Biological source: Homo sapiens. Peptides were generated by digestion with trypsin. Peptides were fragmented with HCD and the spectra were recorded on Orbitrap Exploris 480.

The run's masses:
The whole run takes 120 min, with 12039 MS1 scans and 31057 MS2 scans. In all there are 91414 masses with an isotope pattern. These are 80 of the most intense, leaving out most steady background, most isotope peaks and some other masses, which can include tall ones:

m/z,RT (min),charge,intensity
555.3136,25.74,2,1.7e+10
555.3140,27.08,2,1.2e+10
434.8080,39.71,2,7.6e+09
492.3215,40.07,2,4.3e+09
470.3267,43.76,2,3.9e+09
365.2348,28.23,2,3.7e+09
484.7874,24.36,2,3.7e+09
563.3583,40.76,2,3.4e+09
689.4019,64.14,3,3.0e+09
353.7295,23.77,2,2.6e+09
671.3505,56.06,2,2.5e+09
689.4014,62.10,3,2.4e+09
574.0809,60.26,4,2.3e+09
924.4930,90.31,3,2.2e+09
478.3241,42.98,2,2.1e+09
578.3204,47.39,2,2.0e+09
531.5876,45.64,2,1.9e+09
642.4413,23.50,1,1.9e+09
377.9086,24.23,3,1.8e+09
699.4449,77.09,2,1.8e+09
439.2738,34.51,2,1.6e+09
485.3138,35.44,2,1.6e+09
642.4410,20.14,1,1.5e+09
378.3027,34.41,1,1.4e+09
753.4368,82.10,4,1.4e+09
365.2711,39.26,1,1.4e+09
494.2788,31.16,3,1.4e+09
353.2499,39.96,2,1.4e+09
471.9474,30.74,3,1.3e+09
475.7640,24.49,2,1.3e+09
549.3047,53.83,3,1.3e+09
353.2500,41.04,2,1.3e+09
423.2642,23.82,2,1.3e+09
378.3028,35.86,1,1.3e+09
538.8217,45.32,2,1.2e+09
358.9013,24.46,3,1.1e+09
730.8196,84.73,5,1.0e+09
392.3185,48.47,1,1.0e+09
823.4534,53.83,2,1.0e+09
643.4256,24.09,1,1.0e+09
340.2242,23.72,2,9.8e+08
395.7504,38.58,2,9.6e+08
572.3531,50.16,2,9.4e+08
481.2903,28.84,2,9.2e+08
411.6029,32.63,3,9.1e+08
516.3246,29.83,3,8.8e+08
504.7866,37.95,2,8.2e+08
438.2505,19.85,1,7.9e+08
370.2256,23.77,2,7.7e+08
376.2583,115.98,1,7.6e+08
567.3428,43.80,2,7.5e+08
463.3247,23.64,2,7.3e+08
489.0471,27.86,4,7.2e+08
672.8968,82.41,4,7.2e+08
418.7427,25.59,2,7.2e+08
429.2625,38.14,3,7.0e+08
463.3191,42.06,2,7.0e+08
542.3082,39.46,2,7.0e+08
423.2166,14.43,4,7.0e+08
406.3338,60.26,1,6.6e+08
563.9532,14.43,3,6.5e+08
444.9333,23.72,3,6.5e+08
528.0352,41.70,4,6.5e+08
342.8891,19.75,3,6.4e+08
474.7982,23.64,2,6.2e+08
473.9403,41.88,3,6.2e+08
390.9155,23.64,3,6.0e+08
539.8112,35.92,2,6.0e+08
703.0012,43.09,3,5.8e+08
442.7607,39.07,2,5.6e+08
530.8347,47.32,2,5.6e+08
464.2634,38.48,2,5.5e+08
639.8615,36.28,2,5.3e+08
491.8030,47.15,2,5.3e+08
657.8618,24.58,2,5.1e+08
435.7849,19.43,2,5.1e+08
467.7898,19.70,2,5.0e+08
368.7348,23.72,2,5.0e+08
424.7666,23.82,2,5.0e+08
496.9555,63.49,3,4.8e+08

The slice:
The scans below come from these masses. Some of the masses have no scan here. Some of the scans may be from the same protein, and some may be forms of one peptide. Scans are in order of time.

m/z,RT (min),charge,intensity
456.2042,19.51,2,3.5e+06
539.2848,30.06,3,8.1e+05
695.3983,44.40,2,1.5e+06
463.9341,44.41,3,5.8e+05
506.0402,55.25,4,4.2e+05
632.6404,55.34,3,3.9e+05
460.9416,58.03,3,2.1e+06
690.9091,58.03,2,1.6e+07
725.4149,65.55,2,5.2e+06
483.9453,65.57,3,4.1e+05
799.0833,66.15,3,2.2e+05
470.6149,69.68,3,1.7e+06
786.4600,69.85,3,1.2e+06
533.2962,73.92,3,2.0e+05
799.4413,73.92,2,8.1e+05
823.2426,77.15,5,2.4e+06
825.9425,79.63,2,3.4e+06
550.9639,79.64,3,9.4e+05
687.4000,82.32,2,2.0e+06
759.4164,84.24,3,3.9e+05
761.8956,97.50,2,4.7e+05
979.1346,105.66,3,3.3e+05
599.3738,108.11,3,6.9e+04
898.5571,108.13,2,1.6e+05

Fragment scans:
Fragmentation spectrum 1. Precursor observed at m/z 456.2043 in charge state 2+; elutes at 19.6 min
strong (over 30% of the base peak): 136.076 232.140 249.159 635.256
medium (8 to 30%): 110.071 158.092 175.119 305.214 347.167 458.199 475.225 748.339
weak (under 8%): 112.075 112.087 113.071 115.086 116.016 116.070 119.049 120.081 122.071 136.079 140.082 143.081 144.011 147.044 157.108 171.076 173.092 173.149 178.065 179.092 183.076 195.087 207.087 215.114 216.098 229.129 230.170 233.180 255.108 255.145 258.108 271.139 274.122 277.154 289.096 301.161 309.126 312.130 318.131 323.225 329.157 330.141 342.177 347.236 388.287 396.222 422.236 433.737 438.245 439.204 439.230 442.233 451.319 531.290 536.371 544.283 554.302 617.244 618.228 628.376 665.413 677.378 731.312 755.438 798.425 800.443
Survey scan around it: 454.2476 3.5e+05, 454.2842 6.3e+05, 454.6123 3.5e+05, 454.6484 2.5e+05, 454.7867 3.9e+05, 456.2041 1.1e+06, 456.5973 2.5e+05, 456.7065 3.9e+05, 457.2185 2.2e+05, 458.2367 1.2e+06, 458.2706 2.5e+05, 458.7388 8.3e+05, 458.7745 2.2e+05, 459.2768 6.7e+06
Assignments: no assignments
Possible sequences: none found

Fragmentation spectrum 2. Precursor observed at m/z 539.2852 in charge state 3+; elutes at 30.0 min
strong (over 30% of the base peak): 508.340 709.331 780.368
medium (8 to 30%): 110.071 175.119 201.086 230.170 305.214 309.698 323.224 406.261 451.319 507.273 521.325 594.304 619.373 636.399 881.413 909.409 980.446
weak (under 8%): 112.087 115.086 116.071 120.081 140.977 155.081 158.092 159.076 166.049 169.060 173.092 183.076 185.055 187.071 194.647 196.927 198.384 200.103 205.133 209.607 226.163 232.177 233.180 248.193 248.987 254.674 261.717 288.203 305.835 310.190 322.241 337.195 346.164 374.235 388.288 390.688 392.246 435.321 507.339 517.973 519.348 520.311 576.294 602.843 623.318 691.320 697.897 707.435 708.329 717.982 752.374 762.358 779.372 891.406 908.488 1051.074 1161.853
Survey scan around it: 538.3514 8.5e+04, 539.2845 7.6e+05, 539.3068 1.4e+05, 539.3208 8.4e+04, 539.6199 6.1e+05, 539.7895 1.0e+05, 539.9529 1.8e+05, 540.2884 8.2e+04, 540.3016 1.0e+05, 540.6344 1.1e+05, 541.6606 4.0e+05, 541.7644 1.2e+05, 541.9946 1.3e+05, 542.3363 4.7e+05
Assignments:
y1: 451.319
y1(2+): 226.163
y2: 508.340
y2(2+): 254.674
y3: 636.399
y4: 707.435
b1: 392.246
b2: 507.273
b3: 594.304
b4: 709.331
b5: 780.368
b6: 909.409
b7: 980.446
y3-17: 619.373
y3-17(2+): 310.190
b3-18: 576.294
b4-18: 691.320
b5-18: 762.358
b6-18: 891.406
a5: 752.374
a6: 881.413
internal-DA-28: 159.076
internal-AE-28: 173.092
internal-AE-18: 183.076
internal-DA: 187.071
internal-AQ: 200.103
internal-AE: 201.086
tag ion: 305.214
Possible sequences: {"[TMTpro]-SDSDAEAQGK[TMTpro]": 0.99}

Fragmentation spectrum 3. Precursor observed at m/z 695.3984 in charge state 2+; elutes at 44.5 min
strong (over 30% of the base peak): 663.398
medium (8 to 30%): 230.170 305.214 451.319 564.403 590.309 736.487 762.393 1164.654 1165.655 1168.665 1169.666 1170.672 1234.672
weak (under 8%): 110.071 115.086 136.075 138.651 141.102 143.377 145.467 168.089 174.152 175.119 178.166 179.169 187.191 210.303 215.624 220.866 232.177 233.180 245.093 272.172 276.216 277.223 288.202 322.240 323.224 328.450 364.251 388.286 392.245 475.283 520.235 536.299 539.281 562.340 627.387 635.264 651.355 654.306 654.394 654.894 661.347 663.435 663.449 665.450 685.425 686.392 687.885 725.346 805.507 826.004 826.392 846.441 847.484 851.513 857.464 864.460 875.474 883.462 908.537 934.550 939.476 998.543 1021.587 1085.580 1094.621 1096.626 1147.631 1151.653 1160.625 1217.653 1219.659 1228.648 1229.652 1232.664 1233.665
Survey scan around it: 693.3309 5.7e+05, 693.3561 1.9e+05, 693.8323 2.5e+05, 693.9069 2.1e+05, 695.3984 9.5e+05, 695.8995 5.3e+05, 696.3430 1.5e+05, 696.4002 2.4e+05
Assignments:
y1: 451.319
y2: 564.403
y3: 665.450
y4: 736.487
y5: 851.513
y6: 998.543
b1: 392.245
b2: 539.281
b3: 654.306
b4: 725.346
b5: 826.392
b6: 939.476
y6-64: 934.550
b2-64: 475.283
b3-64: 590.309
b4-64: 661.347
b5-64: 762.393
b6-64: 875.474
a1: 364.251
precursor-64(2+): 663.398
precursor-18(2+): 686.392
tag ion: 305.214
Possible sequences: {"[TMTpro]-SM[Oxidation]DATLK[TMTpro]": 0.99}

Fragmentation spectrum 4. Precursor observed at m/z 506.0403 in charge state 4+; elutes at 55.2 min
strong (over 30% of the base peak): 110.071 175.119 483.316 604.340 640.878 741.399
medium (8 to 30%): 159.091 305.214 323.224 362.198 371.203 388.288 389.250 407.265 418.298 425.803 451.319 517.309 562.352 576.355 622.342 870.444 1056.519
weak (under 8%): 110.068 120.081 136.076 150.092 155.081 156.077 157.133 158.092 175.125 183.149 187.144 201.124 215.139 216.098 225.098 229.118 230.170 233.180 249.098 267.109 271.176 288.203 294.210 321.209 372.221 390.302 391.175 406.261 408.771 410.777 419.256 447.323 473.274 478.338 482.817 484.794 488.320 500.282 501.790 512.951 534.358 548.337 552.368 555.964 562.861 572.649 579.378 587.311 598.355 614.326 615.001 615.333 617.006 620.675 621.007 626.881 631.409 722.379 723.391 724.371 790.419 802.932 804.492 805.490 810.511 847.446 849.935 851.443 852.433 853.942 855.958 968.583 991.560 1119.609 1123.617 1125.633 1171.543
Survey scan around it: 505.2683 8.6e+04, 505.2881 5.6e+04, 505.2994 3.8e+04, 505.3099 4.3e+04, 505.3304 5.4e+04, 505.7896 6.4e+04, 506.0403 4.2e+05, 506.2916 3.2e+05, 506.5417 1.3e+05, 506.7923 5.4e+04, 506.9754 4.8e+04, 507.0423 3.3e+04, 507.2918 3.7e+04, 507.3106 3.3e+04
Assignments:
y1: 175.119
y2: 288.203
y3: 389.250
y4: 517.309
y5: 604.340
y6: 741.399
y6(2+): 371.203
y7: 870.444
y8: 1056.519
y9: 1171.543
b1: 418.298
b2(2+): 425.803
b3(2+): 483.316
b4(2+): 576.355
b5(2+): 640.878
b6(3+): 473.274
y1-17: 158.092
y2-17: 271.176
y3-17: 372.221
y4-17: 500.282
y5-17: 587.311
y6-18: 723.391
y6-17: 724.371
y6-18(2+): 362.198
y7-18: 852.433
a1: 390.302
internal-TL-28: 187.144
internal-TL: 215.139
internal-SQ: 216.098
internal-HS: 225.098
internal-EH-18: 249.098
internal-EH: 267.109
internal-K[TMTpro]D: 548.337
imm H: 110.071
imm W: 159.091
tag ion: 305.214
Possible sequences: {"[TMTpro]-LK[TMTpro]DWEHSQTLR": 0.99}

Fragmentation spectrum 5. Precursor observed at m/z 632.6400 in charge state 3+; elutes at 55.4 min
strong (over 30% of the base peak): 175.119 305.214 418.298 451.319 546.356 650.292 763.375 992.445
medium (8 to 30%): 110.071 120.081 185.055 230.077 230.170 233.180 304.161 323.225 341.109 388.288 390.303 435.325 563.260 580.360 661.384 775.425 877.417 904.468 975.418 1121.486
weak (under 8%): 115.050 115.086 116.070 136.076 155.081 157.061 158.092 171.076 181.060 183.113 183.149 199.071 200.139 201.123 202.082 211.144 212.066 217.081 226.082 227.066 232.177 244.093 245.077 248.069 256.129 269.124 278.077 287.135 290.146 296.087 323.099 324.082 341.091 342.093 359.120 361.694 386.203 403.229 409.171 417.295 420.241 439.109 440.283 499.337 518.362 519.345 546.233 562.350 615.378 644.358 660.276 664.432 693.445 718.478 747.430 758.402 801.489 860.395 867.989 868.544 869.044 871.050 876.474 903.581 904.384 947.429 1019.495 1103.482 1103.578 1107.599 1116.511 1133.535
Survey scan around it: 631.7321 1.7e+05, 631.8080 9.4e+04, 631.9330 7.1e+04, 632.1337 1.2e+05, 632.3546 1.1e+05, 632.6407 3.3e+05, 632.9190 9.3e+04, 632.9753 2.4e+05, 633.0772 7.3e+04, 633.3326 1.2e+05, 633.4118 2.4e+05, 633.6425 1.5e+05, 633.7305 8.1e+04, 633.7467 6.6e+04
Assignments:
y1: 175.119
y2: 304.161
y3: 403.229
y4: 563.260
y5: 650.292
y6: 763.375
y7: 877.417
y8: 992.445
y9: 1121.486
b1: 418.298
b2: 546.356
b3: 661.384
b4: 775.425
b5: 904.468
b6: 1019.495
b7: 1133.535
y1-17: 158.092
y2-17: 287.135
y3-17: 386.203
y4-17: 546.233
y7-17: 860.395
y8-17: 975.418
y9-18: 1103.482
b3-17: 644.358
b4-17: 758.402
b7-17: 1116.511
a1: 390.303
a2: 518.362
a4: 747.430
a5: 876.474
internal-IS-18: 183.113
internal-IS: 201.123
internal-N[Deamidated]N-28: 202.082
internal-EN[Deamidated]-28: 217.081
internal-EN[Deamidated]-18: 227.066
internal-N[Deamidated]N: 230.077
internal-QN[Deamidated]: 244.093
internal-EN[Deamidated]: 245.077
internal-SC[Carbamidomethyl]: 248.069
internal-N[Deamidated]NE-18: 341.109
internal-N[Deamidated]NE: 359.120
tag ion: 305.214
Possible sequences: {"[TMTpro]-LQN[Deamidated]NEN[Deamidated]NISC[Carbamidomethyl]VER": 0.98}

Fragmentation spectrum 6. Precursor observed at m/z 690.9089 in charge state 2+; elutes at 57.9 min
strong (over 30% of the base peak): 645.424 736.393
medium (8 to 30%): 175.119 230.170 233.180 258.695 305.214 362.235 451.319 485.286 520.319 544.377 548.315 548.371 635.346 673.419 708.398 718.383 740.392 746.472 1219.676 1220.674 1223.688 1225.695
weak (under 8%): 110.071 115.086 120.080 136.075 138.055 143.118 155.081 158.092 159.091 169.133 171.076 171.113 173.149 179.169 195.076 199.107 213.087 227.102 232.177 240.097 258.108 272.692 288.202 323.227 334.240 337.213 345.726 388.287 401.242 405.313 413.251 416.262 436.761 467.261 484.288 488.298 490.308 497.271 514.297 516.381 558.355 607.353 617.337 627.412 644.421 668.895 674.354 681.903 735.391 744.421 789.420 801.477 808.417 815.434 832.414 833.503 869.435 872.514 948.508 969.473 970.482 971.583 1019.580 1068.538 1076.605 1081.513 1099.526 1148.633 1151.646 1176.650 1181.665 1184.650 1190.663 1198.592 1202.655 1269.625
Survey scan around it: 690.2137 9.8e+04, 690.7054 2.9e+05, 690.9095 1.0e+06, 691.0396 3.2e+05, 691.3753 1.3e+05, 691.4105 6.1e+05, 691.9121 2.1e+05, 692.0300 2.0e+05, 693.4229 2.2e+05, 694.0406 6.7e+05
Assignments:
y1: 451.319
y2: 548.371
y3: 645.424
y4: 746.472
y5: 833.503
y6: 1019.580
b1: 362.235
b2: 548.315
b3: 635.346
b4: 736.393
y3-18: 627.412
b3-18: 617.337
b4-18: 718.383
b5-18: 815.434
a1: 334.240
a2: 520.319
a3: 607.353
a4: 708.398
precursor-18(2+): 681.903
internal-TP-28: 171.113
internal-TP: 199.107
imm W: 159.091
tag ion: 305.214
Possible sequences: {"[TMTpro]-GWSTPPK[TMTpro]": 0.99}

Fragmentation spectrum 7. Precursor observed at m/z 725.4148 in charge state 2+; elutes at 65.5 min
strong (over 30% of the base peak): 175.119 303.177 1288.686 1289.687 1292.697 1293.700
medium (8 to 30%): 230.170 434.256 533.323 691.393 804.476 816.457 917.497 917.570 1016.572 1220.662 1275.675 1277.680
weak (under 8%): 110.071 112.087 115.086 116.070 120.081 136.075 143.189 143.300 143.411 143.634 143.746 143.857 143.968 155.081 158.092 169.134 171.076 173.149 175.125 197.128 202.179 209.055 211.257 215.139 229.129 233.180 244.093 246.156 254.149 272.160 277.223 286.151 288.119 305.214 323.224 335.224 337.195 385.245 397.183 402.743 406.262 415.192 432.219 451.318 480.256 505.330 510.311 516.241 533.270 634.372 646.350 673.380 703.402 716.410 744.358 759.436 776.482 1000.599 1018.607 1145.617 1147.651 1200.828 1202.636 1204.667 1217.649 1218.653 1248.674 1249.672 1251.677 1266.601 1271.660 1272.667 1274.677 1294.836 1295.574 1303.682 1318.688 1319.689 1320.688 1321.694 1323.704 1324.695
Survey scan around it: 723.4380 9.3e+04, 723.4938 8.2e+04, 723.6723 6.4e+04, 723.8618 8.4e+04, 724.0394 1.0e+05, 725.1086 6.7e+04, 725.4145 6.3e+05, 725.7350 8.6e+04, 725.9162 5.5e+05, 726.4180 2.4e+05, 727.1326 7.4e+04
Assignments:
y1: 175.119
y2: 246.156
y3: 303.177
y4: 432.219
y5: 533.270
y6: 646.350
y7: 759.436
y8: 816.457
y9: 917.497
y10: 1016.572
b1: 434.256
b2: 533.323
b3: 634.372
b4: 691.393
b5: 804.476
b7: 1018.607
b8: 1147.651
b9: 1204.667
y1-17: 158.092
y2-17: 229.129
y3-17: 286.151
y4-17: 415.192
y5-17: 516.241
b4-18: 673.380
b7-18: 1000.599
a1: 406.262
a2: 505.330
a5: 776.482
precursor-18(2+): 716.410
internal-TGI-18: 254.149
internal-TGI: 272.160
internal-TQ[Deamidated]G: 288.119
internal-TGII: 385.245
imm R-17: 112.087
tag ion: 305.214
Possible sequences: {"[TMTpro]-EVTGIITQ[Deamidated]GAR": 0.99}

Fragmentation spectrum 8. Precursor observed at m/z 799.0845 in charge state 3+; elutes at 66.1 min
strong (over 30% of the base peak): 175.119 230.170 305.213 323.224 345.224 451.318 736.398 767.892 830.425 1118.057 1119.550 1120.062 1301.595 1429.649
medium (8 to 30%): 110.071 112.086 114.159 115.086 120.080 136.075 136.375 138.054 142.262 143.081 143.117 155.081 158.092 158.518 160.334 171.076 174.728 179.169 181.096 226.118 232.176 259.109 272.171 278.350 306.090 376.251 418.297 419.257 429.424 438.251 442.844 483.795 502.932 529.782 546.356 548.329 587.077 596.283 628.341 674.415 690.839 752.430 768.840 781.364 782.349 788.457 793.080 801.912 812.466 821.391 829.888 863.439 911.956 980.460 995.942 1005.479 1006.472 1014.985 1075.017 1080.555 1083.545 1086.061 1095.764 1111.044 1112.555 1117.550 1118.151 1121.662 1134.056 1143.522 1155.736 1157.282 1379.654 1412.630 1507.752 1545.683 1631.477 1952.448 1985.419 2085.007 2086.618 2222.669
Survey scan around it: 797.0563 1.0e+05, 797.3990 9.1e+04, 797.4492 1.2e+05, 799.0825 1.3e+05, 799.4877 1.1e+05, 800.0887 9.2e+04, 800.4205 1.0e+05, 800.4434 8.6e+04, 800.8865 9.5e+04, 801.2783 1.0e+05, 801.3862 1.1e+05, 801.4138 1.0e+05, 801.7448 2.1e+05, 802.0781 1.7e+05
Assignments:
y1: 175.119
y3: 345.224
y6: 736.398
y8: 980.460
y9: 1143.522
y11: 1301.595
y12: 1429.649
b1: 419.257
b3(2+): 483.795
b9(2+): 830.425
b10(2+): 911.956
y1-17: 158.092
y12-17: 1412.630
precursor-18(3+): 793.080
imm R-17: 112.086
imm Y: 136.075
tag ion: 305.213
Possible sequences: {"[TMTpro]-NK[TMTpro]DQGTYEDYVEGLR": 0.99}

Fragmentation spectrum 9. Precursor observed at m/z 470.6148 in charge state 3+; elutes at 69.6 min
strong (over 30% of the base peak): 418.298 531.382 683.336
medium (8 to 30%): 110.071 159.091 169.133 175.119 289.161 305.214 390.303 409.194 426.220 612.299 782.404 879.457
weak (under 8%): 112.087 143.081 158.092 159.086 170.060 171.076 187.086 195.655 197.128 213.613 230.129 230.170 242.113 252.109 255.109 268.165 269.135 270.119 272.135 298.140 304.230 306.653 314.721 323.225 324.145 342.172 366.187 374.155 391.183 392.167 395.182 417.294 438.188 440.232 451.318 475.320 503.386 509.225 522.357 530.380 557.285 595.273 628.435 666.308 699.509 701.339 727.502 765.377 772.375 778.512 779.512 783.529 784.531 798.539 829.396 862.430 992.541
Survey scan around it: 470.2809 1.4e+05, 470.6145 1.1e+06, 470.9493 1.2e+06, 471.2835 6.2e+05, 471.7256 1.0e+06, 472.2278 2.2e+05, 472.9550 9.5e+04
Assignments:
y1: 175.119
y2: 289.161
y3: 426.220
y3(2+): 213.613
y4: 612.299
y4(2+): 306.653
y5: 683.336
y5(2+): 342.172
y6: 782.404
y7: 879.457
y7(2+): 440.232
y8: 992.541
b1: 418.298
b2: 531.382
b3: 628.435
b4: 727.502
b5: 798.539
y1-17: 158.092
y2-17: 272.135
y3-17: 409.194
y4-17: 595.273
y4-17(2+): 298.140
y5-17: 666.308
y6-17: 765.377
y7-17: 862.430
a1: 390.303
a2: 503.386
a4: 699.509
internal-PV-28: 169.133
internal-PV: 197.128
internal-HN: 252.109
internal-PVA: 268.165
internal-WH: 324.145
internal-AWH: 395.182
internal-WHN: 438.188
internal-AWHN: 509.225
imm H: 110.071
imm R-17: 112.087
imm W: 159.091
tag ion: 305.214
Possible sequences: {"[TMTpro]-ILPVAWHNR": 0.99}

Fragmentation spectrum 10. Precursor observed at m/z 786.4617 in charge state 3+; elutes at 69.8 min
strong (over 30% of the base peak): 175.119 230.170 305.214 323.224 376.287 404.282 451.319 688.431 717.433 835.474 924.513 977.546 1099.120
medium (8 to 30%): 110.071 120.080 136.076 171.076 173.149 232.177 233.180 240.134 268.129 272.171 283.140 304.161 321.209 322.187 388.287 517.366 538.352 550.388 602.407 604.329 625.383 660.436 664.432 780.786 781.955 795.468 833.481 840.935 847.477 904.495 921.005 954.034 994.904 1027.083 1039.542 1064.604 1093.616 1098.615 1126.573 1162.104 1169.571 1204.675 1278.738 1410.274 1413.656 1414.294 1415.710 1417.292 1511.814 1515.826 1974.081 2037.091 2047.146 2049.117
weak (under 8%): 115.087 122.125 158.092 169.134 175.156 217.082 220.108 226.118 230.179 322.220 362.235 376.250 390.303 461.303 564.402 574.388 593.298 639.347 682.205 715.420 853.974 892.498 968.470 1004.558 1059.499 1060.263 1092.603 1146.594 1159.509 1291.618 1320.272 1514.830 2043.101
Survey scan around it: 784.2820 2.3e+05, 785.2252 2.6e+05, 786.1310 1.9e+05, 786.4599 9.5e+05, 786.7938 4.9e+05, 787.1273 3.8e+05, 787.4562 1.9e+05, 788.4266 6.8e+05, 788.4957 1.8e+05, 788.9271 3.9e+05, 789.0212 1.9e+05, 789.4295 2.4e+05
Assignments: no assignments
Possible sequences: no reliable match

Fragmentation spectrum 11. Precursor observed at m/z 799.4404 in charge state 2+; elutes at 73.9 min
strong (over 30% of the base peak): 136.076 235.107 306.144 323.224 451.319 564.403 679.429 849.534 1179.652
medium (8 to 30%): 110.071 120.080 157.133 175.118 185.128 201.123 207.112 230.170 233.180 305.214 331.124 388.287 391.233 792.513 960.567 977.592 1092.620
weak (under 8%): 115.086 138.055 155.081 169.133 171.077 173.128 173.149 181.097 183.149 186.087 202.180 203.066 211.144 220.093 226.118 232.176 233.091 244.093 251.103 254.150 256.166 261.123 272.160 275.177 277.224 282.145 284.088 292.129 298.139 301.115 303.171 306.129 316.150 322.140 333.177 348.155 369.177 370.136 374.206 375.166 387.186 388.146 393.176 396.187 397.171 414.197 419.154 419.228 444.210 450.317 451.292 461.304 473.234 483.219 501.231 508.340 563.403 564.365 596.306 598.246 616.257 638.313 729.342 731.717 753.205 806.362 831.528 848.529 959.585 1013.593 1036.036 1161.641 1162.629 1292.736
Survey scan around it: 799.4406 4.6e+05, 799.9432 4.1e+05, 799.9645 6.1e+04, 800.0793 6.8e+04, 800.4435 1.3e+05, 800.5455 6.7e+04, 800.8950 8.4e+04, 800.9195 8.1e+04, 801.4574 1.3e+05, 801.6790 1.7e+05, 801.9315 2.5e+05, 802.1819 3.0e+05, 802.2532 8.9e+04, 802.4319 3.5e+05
Assignments:
y1: 451.319
y2: 564.403
y3: 679.429
y4: 792.513
y5: 849.534
y6: 977.592
y7: 1092.620
y8: 1179.652
y9: 1292.736
b2: 235.107
b3: 306.144
b4: 419.228
b8: 806.362
y5-18: 831.528
y6-18: 959.585
y6-17: 960.567
y8-18: 1161.641
y8-17: 1162.629
a2: 207.112
a4: 391.233
internal-AL-28: 157.133
internal-LS-28: 173.128
internal-AL: 185.128
internal-QG: 186.087
internal-LS: 201.123
internal-SD: 203.066
internal-DQ: 244.093
internal-ALS-18: 254.150
internal-AAL: 256.166
internal-ALS: 272.160
internal-LSD-18: 298.139
internal-DQG: 301.115
internal-LSD: 316.150
internal-SDQ: 331.124
internal-ALSD: 387.186
internal-SDQG: 388.146
internal-DQGL: 414.197
internal-LSDQ: 444.210
imm Y: 136.076
tag ion: 305.214
Possible sequences: {"YAALSDQGLDIK[TMTpro]": 0.99}

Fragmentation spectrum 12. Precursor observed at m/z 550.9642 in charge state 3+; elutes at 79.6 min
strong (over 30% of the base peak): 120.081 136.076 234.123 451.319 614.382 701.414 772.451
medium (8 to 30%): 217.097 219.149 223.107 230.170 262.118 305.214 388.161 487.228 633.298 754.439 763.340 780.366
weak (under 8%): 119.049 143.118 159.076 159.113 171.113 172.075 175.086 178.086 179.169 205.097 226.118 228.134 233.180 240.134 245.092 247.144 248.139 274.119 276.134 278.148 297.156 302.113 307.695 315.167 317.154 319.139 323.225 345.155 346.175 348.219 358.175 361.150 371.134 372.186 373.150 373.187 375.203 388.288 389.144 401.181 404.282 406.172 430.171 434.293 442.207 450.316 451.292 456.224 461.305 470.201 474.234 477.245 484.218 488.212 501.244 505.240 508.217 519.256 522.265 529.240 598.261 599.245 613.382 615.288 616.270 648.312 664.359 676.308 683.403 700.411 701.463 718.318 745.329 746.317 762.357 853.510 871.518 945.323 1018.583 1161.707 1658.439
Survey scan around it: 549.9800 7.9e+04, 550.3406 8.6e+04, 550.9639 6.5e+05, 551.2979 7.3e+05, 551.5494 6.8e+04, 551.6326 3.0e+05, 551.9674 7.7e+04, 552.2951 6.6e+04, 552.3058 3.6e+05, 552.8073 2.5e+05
Assignments:
y1: 451.319
y2: 614.382
y2(2+): 307.695
y3: 701.414
y4: 772.451
y5: 871.518
y6: 1018.583
b2: 262.118
b3: 319.139
b4: 406.172
b5: 505.240
b6: 633.298
b7: 780.366
y1-17: 434.293
y3-18: 683.403
y4-18: 754.439
y5-18: 853.510
b2-17: 245.092
b3-17: 302.113
b4-18: 388.161
b4-17: 389.144
b5-18: 487.228
b5-17: 488.212
b6-18: 615.288
b6-17: 616.270
b7-18: 762.357
b7-17: 763.340
a2: 234.123
a5: 477.245
internal-VA-28: 143.118
internal-AS: 159.076
internal-VA: 171.113
internal-FG: 205.097
internal-FV-28: 219.149
internal-VQ: 228.134
internal-FV: 247.144
internal-QF-28: 248.139
internal-QF: 276.134
internal-SVQ-18: 297.156
internal-SVQ: 315.167
internal-GSVQ: 372.186
internal-VQF: 375.203
imm F: 120.081
imm Y: 136.076
tag ion: 305.214
Possible sequences: {"NFGSVQFVASYK[TMTpro]": 0.99}

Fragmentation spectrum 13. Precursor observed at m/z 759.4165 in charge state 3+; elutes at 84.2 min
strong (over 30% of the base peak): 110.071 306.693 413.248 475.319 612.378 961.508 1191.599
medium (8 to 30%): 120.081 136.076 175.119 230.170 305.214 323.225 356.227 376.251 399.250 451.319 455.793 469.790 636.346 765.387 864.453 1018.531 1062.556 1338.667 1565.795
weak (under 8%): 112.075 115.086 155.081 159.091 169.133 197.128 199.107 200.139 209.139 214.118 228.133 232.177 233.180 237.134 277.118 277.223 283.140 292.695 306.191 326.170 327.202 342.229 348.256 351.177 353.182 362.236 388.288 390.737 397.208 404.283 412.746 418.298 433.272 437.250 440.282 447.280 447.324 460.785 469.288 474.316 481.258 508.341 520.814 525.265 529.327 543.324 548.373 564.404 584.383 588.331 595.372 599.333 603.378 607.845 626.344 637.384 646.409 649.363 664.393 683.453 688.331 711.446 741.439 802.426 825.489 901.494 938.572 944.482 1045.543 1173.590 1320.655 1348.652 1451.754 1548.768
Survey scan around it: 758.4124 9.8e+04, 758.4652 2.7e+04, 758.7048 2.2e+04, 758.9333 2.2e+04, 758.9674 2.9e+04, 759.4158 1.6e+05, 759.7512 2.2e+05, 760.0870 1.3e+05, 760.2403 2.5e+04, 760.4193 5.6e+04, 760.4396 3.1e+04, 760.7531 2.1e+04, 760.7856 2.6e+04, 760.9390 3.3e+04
Assignments:
y1: 175.119
y3: 437.250
y5: 636.346
y6: 765.387
y7: 864.453
y8: 961.508
y8(2+): 481.258
y9: 1062.556
y10: 1191.599
y11: 1338.667
y12: 1451.754
y13: 1565.795
b1: 376.251
b2: 475.319
b3: 612.378
b3(2+): 306.693
b4: 711.446
b4(2+): 356.227
b5: 825.489
b5(2+): 413.248
b6: 938.572
b6(2+): 469.790
b7(2+): 543.324
b8(2+): 607.845
y8-17: 944.482
y10-18: 1173.590
y11-18: 1320.655
y13-17: 1548.768
b6-18(2+): 460.785
b8-17(2+): 599.333
b9-18(2+): 649.363
a1: 348.256
a2: 447.324
a3: 584.383
a4: 683.453
internal-PV-28: 169.133
internal-PV: 197.128
internal-TP: 199.107
internal-NL-28: 200.139
internal-VH-28: 209.139
internal-VN: 214.118
internal-NL: 228.133
internal-VH: 237.134
internal-FE: 277.118
internal-PVE: 326.170
internal-VNL: 327.202
internal-HVN: 351.177
internal-PVEA: 397.208
internal-PVEAQ: 525.265
internal-PVEAQY: 688.331
imm H: 110.071
imm F: 120.081
imm Y: 136.076
tag ion: 305.214
Possible sequences: {"[TMTpro]-AVHVNLFETPVEAQYVR": 0.99}

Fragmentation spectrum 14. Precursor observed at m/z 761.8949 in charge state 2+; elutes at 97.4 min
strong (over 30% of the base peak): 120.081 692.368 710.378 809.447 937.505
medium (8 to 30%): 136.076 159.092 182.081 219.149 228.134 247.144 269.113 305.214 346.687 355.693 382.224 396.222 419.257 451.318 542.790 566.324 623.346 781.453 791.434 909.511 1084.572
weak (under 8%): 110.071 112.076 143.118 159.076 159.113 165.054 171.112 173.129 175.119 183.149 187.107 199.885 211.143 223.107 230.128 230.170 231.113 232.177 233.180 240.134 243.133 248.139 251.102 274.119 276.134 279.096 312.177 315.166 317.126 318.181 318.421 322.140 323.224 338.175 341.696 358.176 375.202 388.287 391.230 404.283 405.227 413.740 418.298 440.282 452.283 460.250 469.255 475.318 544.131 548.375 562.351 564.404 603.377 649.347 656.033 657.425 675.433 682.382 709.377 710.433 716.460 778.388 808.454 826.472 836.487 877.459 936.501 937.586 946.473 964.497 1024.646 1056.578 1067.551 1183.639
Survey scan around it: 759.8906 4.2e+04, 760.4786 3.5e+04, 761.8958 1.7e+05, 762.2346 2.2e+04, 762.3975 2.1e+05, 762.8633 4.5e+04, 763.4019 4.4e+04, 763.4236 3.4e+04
Assignments:
y1: 182.081
y2: 269.113
b1: 419.257
b2: 566.324
b3: 623.346
b4: 710.378
b5: 809.447
b6: 937.505
b7: 1084.572
b8: 1183.639
y2-18: 251.102
y3-18: 322.140
b4-18: 692.368
b5-18: 791.434
b7-17: 1067.551
a4: 682.382
a5: 781.453
a6: 909.511
a7: 1056.578
internal-VA-28: 143.118
internal-AS: 159.076
internal-SV-28: 159.113
internal-VA: 171.112
internal-SV: 187.107
internal-FV-28: 219.149
internal-VQ: 228.134
internal-FV: 247.144
internal-QF-28: 248.139
internal-QF: 276.134
internal-SVQ: 315.166
internal-FVA: 318.181
internal-VQF: 375.202
imm F: 120.081
imm Y: 136.076
tag ion: 305.214
Possible sequences: {"[TMTpro]-NFGSVQFVASY": 0.99}

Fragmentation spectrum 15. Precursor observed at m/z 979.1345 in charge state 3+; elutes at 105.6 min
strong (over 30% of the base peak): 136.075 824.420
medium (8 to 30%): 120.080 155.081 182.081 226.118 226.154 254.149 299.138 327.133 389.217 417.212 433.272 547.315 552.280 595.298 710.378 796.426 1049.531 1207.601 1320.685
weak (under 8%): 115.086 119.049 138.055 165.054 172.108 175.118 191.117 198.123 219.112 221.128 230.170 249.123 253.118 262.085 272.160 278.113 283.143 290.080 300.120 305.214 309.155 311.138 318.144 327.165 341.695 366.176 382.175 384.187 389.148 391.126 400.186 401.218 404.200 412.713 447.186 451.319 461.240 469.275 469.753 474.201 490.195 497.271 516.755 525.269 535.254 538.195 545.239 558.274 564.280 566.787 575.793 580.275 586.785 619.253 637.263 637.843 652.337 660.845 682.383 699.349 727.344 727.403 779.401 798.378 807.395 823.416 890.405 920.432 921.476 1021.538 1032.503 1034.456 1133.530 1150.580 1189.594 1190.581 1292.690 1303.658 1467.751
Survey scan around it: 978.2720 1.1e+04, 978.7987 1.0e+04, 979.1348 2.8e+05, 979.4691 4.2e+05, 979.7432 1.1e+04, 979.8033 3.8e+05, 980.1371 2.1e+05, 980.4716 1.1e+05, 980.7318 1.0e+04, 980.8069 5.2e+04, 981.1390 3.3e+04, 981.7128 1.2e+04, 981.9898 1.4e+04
Assignments:
y1: 182.081
y2: 253.118
y3: 400.186
b1: 433.272
b2: 547.315
b3: 710.378
b4: 824.420
b5: 921.476
b6: 1049.531
b7: 1150.580
b8: 1207.601
b9: 1320.685
b10: 1467.751
y3-18: 382.175
y4-18: 545.239
b4-17: 807.395
b6-17: 1032.503
b8-18: 1189.594
b8-17: 1190.581
b9-17: 1303.658
a3: 682.383
a4: 796.426
a6: 1021.538
a9: 1292.690
internal-PG: 155.081
internal-FA-28: 191.117
internal-PQ-28: 198.123
internal-FA: 219.112
internal-FT-28: 221.128
internal-PQ: 226.118
internal-FT: 249.123
internal-VPG: 254.149
internal-TC[Carbamidomethyl]: 262.085
internal-TGI: 272.160
internal-NY: 278.113
internal-YF-28: 283.143
internal-C[Carbamidomethyl]E: 290.080
internal-YY-28: 299.138
internal-PQT-18: 309.155
internal-YF: 311.138
internal-YY: 327.133
internal-PQT: 327.165
internal-PQTG: 384.187
internal-C[Carbamidomethyl]EV: 389.148
internal-TC[Carbamidomethyl]E: 391.126
internal-PGVY: 417.212
internal-YYF: 474.201
internal-TC[Carbamidomethyl]EV: 490.195
internal-PQTGI: 497.271
internal-FTC[Carbamidomethyl]E: 538.195
internal-PGVYY: 580.275
internal-PGVYYF: 727.344
imm F: 120.080
imm Y: 136.075
tag ion: 305.214
Possible sequences: {"[TMTpro]-QNYNPQTGIFTC[Carbamidomethyl]EVPGVYYFAY": 0.99}

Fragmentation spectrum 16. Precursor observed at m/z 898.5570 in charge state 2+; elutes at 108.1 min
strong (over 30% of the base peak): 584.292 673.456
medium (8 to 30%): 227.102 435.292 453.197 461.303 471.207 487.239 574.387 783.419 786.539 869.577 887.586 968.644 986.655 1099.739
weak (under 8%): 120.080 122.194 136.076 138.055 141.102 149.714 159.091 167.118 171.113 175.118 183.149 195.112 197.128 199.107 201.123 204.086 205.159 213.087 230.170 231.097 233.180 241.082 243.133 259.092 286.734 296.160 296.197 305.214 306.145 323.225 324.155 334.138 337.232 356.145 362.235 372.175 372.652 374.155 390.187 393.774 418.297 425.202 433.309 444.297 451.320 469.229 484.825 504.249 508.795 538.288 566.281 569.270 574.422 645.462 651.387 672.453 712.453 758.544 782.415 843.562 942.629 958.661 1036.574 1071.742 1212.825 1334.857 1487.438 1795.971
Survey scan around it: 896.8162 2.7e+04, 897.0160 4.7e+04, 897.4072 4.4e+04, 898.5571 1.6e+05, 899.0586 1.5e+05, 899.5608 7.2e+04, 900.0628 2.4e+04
Assignments:
y3: 390.187
y4: 487.239
y5: 584.292
b1: 362.235
b2: 461.303
b3: 574.387
b4: 673.456
b5: 786.539
b6: 887.586
b7: 986.655
b8: 1099.739
b9: 1212.825
y2-18: 243.133
y3-18: 372.175
y4-18: 469.229
y5-18: 566.281
b6-18: 869.577
b7-18: 968.644
a2: 433.309
a4: 645.462
a5: 758.544
a7: 958.661
a8: 1071.742
internal-PP-28: 167.118
internal-PP: 195.112
internal-PE-28: 199.107
internal-TV: 201.123
internal-PE: 227.102
internal-EE-28: 231.097
internal-EE-18: 241.082
internal-EE: 259.092
internal-PPE-18: 306.145
internal-PPE: 324.155
internal-PEE: 356.145
internal-PPEE: 453.197
tag ion: 305.214
Possible sequences: {"[TMTpro]-GVLVLTVLLPPEEL": 0.99}

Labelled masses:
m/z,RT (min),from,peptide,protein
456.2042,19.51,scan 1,unassigned,-
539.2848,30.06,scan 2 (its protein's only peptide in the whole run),[TMTpro]-SDSDAEAQGK[TMTpro],PRKAA1 (rests on one peptide)
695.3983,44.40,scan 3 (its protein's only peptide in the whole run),[TMTpro]-SM[Oxidation]DATLK[TMTpro],CHMP1B (rests on one peptide)
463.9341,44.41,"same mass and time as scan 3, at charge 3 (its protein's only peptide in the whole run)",[TMTpro]-SM[Oxidation]DATLK[TMTpro],CHMP1B (rests on one peptide)
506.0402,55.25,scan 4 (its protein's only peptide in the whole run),[TMTpro]-LK[TMTpro]DWEHSQTLR,MSR1 (rests on one peptide)
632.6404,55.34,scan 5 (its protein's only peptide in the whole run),[TMTpro]-LQN[Deamidated]NEN[Deamidated]NISC[Carbamidomethyl]VER,CFHR1 (or a close relative) (rests on one peptide)
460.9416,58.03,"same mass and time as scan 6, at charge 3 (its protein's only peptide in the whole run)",[TMTpro]-GWSTPPK[TMTpro],CFHR1 (or a close relative) (rests on one peptide)
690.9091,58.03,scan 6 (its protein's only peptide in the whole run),[TMTpro]-GWSTPPK[TMTpro],CFHR1 (or a close relative) (rests on one peptide)
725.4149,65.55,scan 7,[TMTpro]-EVTGIITQ[Deamidated]GAR,MFGE8
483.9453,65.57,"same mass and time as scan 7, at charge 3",[TMTpro]-EVTGIITQ[Deamidated]GAR,MFGE8
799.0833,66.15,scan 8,[TMTpro]-NK[TMTpro]DQGTYEDYVEGLR,MYL6
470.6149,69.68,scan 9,[TMTpro]-ILPVAWHNR,MFGE8
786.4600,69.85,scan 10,unassigned,-
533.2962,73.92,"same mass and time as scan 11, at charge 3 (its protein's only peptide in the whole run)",YAALSDQGLDIK[TMTpro],PALLD (rests on one peptide)
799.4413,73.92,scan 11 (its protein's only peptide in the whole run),YAALSDQGLDIK[TMTpro],PALLD (rests on one peptide)
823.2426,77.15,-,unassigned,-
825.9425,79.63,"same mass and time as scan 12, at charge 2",NFGSVQFVASYK[TMTpro],MFGE8
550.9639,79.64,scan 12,NFGSVQFVASYK[TMTpro],MFGE8
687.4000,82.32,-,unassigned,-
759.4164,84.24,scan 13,[TMTpro]-AVHVNLFETPVEAQYVR,MFGE8
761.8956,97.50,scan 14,[TMTpro]-NFGSVQFVASY,MFGE8
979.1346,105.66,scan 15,[TMTpro]-QNYNPQTGIFTC[Carbamidomethyl]EVPGVYYFAY,COL8A1
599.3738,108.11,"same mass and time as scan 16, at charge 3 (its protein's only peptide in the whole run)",[TMTpro]-GVLVLTVLLPPEEL,NOTCH3 (rests on one peptide)
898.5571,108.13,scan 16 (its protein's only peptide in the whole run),[TMTpro]-GVLVLTVLLPPEEL,NOTCH3 (rests on one peptide)

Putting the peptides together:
- Scans 5 and 6: 2 peptides of Complement factor H-related protein 1 (CFHR1, Q03591). These scans cover residues 120-139 of its 330 residues. Each could also come from a close relative.
- Scans 7, 9, 12, 13 and 14: 5 peptides of Lactadherin (MFGE8, Q08431). These scans cover residues 190-206, 298-320 and 369-377 of its 387 residues.